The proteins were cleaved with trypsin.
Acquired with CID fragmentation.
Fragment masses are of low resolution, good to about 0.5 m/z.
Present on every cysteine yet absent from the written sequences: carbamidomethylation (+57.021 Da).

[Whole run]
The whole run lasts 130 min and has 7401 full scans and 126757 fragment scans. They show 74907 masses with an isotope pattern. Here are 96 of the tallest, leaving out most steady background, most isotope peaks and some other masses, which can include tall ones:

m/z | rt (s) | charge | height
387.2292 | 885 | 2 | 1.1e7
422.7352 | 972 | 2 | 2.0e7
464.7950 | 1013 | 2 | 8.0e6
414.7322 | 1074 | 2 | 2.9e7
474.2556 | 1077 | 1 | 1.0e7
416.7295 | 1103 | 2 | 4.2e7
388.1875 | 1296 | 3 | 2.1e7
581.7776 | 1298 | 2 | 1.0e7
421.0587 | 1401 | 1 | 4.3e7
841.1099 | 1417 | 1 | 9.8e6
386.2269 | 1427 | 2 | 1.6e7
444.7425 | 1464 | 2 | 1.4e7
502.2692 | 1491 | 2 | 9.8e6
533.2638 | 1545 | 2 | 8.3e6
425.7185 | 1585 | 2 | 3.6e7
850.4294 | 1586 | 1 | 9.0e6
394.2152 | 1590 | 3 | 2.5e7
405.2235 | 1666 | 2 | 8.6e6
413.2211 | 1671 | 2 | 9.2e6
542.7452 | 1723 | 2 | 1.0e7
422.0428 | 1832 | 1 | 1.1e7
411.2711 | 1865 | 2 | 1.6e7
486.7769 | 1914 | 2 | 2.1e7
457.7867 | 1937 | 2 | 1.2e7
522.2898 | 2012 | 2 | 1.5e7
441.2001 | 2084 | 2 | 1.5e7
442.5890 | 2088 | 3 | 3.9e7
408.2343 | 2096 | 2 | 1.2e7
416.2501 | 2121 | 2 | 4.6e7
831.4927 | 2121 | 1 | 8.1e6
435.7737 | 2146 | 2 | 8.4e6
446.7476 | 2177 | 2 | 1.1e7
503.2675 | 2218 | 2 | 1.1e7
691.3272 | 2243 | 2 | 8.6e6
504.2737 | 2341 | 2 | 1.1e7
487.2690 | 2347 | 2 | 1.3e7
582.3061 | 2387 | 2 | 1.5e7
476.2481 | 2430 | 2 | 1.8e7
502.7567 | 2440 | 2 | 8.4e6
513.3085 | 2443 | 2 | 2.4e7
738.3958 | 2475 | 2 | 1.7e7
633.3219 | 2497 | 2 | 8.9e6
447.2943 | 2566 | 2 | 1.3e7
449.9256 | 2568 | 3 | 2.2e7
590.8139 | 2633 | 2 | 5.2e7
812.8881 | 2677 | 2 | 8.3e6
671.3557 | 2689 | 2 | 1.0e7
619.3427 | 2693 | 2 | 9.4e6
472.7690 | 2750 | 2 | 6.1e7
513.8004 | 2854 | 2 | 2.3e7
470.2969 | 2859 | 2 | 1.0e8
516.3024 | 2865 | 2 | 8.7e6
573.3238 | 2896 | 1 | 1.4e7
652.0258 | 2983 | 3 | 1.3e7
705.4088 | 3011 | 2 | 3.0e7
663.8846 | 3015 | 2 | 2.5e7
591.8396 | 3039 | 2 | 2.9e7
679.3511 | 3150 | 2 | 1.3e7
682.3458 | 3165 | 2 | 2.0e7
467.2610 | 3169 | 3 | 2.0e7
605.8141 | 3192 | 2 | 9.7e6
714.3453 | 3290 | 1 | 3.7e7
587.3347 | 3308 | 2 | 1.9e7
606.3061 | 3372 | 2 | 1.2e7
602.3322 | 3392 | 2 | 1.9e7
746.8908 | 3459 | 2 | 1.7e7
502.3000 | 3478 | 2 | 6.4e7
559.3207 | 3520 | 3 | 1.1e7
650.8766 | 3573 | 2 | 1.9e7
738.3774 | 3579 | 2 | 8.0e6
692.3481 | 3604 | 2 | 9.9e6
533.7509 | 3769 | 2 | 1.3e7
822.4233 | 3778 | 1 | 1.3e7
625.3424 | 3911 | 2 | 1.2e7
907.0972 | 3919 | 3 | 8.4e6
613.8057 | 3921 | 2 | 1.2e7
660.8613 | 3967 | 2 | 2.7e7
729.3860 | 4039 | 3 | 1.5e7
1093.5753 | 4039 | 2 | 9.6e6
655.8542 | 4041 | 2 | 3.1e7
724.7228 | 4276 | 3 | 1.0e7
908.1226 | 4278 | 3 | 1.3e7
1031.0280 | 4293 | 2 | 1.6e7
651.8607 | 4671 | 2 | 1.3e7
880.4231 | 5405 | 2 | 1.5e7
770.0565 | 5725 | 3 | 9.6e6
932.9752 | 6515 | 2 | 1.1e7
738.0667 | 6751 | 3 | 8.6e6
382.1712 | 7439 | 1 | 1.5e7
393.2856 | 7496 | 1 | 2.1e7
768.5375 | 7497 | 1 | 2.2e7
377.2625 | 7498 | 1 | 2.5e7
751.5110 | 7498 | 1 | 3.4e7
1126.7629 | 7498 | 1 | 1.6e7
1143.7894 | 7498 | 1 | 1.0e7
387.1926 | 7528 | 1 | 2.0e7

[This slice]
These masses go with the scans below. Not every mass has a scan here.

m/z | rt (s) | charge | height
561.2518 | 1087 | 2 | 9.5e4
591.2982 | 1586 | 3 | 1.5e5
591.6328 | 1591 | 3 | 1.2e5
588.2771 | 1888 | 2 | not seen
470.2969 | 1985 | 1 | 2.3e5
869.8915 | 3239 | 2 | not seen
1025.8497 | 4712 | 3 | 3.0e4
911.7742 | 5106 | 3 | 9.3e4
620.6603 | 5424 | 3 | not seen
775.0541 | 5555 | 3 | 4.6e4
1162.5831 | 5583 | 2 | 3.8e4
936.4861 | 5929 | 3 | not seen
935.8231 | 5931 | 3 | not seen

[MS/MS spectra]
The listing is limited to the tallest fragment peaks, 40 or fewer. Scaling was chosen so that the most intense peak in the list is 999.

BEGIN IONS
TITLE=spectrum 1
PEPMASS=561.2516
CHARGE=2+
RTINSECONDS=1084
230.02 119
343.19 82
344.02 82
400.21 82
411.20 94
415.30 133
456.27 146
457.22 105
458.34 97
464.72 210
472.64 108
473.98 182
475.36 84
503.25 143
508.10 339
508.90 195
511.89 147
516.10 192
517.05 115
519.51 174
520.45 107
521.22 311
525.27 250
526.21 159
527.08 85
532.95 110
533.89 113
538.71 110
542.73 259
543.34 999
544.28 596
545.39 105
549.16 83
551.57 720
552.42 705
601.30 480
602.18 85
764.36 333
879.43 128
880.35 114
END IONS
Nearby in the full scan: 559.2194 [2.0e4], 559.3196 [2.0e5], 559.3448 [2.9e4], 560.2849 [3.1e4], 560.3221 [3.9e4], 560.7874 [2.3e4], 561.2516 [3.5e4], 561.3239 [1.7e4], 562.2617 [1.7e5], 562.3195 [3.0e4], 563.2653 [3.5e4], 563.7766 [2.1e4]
Ions assigned:
* 343.19 = y3
* 400.21 = y4
* 457.22 = y5
* 503.25 = b6-H2O
* 521.22 = b6
* 532.95 = y12++
* 544.28 = y6
* 545.39 = y6 M+1
* 601.30 = y7
* 602.18 = y7 M+1
* 764.36 = y8
* 879.43 = y9
Peptide candidates:
1. GGGADYGSGGPAR | 0.99

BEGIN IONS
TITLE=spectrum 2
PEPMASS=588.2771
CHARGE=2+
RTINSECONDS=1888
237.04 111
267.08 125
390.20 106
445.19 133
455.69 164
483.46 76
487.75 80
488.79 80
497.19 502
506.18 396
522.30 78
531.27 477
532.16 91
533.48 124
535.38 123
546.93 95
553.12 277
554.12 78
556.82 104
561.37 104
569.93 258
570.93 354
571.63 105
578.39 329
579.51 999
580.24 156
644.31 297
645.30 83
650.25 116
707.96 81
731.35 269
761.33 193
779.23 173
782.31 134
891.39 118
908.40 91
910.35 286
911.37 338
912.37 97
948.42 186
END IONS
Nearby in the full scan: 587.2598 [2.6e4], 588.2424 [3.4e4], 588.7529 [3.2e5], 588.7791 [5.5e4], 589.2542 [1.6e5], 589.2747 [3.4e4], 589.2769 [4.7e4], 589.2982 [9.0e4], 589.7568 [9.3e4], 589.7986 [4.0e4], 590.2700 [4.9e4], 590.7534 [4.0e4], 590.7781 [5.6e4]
Ions assigned:
* 267.08 = b4-H2O
* 445.19 = b5
* 522.30 = y10-H2O++
* 531.27 = y10++
* 579.51 = precursor-H2O++
* 644.31 = y6
* 645.30 = y6 M+1
* 731.35 = y7
* 891.39 = y8
* 948.42 = y9
Peptide candidates:
1. GGIGCSPGDLSR | 0.99

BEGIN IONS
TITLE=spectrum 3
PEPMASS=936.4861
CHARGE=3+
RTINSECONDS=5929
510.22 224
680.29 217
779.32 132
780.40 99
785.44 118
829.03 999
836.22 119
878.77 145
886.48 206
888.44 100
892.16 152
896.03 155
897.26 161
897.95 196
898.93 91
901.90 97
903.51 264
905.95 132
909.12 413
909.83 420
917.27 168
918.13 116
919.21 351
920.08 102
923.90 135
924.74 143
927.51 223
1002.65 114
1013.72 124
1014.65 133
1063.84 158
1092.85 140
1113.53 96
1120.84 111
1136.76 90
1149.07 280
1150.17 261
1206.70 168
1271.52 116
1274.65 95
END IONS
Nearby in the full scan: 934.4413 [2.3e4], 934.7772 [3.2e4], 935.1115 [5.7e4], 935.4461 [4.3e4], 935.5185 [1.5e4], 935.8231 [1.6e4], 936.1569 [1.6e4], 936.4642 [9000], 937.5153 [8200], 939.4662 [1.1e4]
Ions assigned:
* 510.22 = y4
* 680.29 = y6
* 779.32 = y7
* 901.90 = b18++
* 1014.65 = b20++
* 1149.07 = b23++
* 1206.70 = b24++
Peptide candidates:
1. SVEQVTDALAQAGLESSN(deam)LIVGIDFTK via the M+1 peak | 0.20
2. SVEQ(deam)VTDALAQAGLESSNLIVGIDFTK via the M+1 peak | 0.20
3. SVEQVTDALAQ(deam)AGLESSNLIVGIDFTK via the M+1 peak | 0.10

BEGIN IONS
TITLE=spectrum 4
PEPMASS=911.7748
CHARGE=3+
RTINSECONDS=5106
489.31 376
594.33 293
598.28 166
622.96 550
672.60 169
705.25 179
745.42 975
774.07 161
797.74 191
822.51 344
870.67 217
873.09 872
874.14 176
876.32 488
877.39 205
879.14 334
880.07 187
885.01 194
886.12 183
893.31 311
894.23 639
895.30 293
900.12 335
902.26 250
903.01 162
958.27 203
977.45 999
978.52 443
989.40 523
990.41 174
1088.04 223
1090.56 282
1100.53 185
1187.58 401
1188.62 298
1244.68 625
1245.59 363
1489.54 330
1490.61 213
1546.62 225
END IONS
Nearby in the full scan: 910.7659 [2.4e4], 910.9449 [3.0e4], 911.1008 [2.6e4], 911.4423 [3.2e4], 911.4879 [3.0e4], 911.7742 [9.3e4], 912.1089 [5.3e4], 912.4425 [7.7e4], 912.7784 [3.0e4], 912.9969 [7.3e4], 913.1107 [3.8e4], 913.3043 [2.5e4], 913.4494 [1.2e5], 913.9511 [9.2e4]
Ions assigned:
* 489.31 = y9++
* 594.33 = y11++
* 622.96 = y12++
* 672.60 = y13++
* 745.42 = b14++
* 774.07 = b15++
* 822.51 = y16++ or b16++
* 873.09 = y17++
* 876.32 = b8
* 877.39 = b8 M+1
* 879.14 = b17++
* 958.27 = y19++
* 977.45 = y9
* 978.52 = y9 M+1
* 989.40 = b9
* 990.41 = b9 M+1
* 1090.56 = y10
* 1187.58 = y11
* 1188.62 = y11 M+1
* 1244.68 = y12 or b24++
* 1489.54 = b14
* 1490.61 = b14 M+1
* 1546.62 = b15
Peptide candidates:
1. MALDDLCGLTGENVGPLPGYVEDAVK | 0.90

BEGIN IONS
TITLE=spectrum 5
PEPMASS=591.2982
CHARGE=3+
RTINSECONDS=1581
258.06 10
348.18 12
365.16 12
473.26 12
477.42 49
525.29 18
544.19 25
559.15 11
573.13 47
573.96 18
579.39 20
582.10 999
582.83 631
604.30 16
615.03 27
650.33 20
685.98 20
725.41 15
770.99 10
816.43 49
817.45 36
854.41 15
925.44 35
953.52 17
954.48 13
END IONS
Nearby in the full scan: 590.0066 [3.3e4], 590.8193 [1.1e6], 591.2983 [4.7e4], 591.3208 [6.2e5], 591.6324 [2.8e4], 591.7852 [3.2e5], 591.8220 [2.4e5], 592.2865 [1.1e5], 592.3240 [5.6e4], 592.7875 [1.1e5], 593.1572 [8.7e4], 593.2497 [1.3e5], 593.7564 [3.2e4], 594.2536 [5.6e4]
Ions assigned:
* 544.19 = y6
Peptide candidates:
1. ASAAAAAADKEEAAAAPSAK | 0.60

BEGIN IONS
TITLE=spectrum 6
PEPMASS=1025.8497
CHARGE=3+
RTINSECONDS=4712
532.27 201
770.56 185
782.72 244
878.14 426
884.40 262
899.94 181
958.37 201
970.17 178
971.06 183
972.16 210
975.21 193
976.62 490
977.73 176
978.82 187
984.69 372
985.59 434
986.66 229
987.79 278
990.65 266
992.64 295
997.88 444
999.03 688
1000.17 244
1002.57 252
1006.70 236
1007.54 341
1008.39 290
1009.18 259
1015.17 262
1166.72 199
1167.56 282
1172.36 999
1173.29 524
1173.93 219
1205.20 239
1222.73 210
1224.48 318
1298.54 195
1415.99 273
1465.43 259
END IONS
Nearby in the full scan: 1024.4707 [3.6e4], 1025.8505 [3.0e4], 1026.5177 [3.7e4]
Ions assigned:
* 878.14 = y17++
* 884.40 = y8
* 985.59 = y9
* 986.66 = y9 M+1
* 1298.54 = y12
* 1415.99 = b28++
* 1465.43 = b29++
Peptide candidates:
1. (ac)-AGNGAIVEKDPLNWGAAAAELTGSHLDEVK | 0.90

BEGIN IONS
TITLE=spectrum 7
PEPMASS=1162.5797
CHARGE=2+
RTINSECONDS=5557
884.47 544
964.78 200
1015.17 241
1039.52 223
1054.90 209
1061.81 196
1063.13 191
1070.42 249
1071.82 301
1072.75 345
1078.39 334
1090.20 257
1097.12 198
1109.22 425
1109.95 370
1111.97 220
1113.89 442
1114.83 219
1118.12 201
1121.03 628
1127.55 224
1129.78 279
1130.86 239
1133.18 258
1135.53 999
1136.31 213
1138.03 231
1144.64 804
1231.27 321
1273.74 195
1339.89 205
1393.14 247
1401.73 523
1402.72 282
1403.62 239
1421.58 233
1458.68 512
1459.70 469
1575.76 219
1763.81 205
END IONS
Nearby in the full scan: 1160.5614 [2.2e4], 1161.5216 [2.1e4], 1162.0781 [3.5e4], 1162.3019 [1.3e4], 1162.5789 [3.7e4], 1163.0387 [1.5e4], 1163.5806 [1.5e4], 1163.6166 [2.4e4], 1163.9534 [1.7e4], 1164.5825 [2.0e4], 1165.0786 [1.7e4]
Ions assigned:
* 884.47 = y10
* 1070.42 = y11
* 1401.73 = y14
* 1402.72 = y14 M+1
* 1421.58 = b13-H2O
* 1458.68 = y15
* 1459.70 = y15 M+1
* 1575.76 = b15-H2O
* 1763.81 = b17
Peptide candidates:
1. FAFVDLTAGPFSWGPAVGGDGVR via the M+1 peak | 0.60

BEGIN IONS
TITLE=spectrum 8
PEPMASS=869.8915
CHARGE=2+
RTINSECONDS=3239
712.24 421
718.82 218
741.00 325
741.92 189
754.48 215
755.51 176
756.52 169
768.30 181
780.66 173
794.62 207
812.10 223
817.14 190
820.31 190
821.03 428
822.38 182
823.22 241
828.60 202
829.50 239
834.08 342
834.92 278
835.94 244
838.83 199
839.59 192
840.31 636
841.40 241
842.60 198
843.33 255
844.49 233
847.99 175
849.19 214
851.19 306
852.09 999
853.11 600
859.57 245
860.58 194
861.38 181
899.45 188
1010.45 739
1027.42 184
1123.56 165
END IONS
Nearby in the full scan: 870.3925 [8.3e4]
Ions assigned:
* 712.24 = y6
* 768.30 = b7-H2O
* 840.31 = y7
* 841.40 = y7 M+1
* 899.45 = b8
* 1010.45 = y9
* 1027.42 = b9
* 1123.56 = y10
Peptide candidates:
1. ELEDEIGIQN(deam)GDSYR | 0.65

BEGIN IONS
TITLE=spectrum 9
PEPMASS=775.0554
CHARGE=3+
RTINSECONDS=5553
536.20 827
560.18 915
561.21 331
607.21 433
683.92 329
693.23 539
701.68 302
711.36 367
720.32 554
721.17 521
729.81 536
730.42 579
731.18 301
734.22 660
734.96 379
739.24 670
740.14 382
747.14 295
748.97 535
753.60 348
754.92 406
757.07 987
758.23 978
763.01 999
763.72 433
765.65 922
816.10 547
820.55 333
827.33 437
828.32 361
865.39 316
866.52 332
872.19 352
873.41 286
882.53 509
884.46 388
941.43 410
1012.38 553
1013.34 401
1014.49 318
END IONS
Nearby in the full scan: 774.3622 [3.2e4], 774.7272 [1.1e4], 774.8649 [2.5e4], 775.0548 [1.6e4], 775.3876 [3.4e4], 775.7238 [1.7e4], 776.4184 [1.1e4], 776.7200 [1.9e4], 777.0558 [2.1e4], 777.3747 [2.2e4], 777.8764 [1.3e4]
Ions assigned:
* 560.18 = y6
* 561.21 = y6 M+1
* 693.23 = b6
* 720.32 = b13++
* 729.81 = y15++
* 730.42 = y8
* 748.97 = b14++
* 765.65 = y16++
* 816.10 = y17++
* 827.33 = y9
* 865.39 = b8
* 882.53 = b17++
* 884.46 = y10
Peptide candidates:
1. FAFVDLTAGPFSWGPAVGGDGVR | 0.90

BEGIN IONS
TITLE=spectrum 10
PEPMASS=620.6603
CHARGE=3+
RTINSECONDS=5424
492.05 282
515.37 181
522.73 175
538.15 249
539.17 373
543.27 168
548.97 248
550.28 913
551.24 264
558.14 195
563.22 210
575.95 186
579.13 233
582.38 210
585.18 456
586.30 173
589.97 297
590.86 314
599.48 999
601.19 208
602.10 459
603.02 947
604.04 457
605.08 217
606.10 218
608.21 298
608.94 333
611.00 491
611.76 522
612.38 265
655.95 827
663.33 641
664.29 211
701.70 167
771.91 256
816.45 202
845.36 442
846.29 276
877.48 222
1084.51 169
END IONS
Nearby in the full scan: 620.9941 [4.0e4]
Ions assigned:
* 550.28 = y4
* 551.24 = y4 M+1
* 599.48 = b11++
* 655.95 = b12++
* 663.33 = y5
* 664.29 = y5 M+1
* 771.91 = y13++
* 845.36 = y14++
* 877.48 = y7
* 1084.51 = b10
Peptide candidates:
1. GLFDGNHEITLLDFLR | 0.90

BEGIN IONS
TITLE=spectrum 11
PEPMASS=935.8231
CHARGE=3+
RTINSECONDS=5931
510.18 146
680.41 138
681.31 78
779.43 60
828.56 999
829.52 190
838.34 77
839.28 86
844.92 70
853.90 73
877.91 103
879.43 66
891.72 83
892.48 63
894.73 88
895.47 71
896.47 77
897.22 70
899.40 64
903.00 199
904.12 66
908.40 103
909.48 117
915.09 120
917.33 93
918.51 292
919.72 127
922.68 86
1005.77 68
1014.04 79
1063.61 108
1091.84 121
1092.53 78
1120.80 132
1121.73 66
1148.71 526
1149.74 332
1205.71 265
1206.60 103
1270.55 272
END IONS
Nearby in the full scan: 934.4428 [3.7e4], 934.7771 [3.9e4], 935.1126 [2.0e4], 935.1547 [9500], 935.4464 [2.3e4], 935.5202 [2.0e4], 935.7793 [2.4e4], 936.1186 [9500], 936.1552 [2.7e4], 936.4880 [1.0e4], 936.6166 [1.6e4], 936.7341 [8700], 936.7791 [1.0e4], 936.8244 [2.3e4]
Ions assigned:
* 510.18 = y4
* 680.41 = y6
* 681.31 = y6 M+1
* 779.43 = y7
* 896.47 = y17++
* 1014.04 = b20++
* 1063.61 = b21++
* 1091.84 = b22++
* 1148.71 = b23++
* 1270.55 = b13
Peptide candidates:
1. SVEQVTDALAQAGLESSNLIVGIDFTK | 0.90

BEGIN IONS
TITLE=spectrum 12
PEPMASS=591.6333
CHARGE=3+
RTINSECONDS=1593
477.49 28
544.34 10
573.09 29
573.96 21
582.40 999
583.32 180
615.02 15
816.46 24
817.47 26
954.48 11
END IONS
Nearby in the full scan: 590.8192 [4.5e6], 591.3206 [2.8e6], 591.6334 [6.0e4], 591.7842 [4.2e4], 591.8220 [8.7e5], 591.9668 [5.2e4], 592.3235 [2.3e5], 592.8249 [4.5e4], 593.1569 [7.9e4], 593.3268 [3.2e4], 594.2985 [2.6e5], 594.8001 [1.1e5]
Ions assigned:
* 544.34 = y6
Peptide candidates:
1. ASAAAAAADKEEAAAAPSAK via the M+1 peak | 0.60

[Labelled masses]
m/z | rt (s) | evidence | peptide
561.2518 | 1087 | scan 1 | GGGADYGSGGPAR
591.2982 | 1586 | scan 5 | ASAAAAAADKEEAAAAPSAK (uncertain)
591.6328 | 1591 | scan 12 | ASAAAAAADKEEAAAAPSAK via the M+1 peak (uncertain)
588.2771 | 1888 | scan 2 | GGIGCSPGDLSR
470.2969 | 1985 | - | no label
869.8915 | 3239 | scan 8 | ELEDEIGIQN(deam)GDSYR (uncertain)
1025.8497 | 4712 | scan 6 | (ac)-AGNGAIVEKDPLNWGAAAAELTGSHLDEVK
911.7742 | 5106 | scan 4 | MALDDLCGLTGENVGPLPGYVEDAVK
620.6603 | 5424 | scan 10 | GLFDGNHEITLLDFLR
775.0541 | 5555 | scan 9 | FAFVDLTAGPFSWGPAVGGDGVR
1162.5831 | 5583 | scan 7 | FAFVDLTAGPFSWGPAVGGDGVR via the M+1 peak (uncertain)
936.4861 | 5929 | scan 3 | SVEQVTDALAQAGLESSN(deam)LIVGIDFTK via the M+1 peak (only a guess)
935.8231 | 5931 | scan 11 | SVEQVTDALAQAGLESSNLIVGIDFTK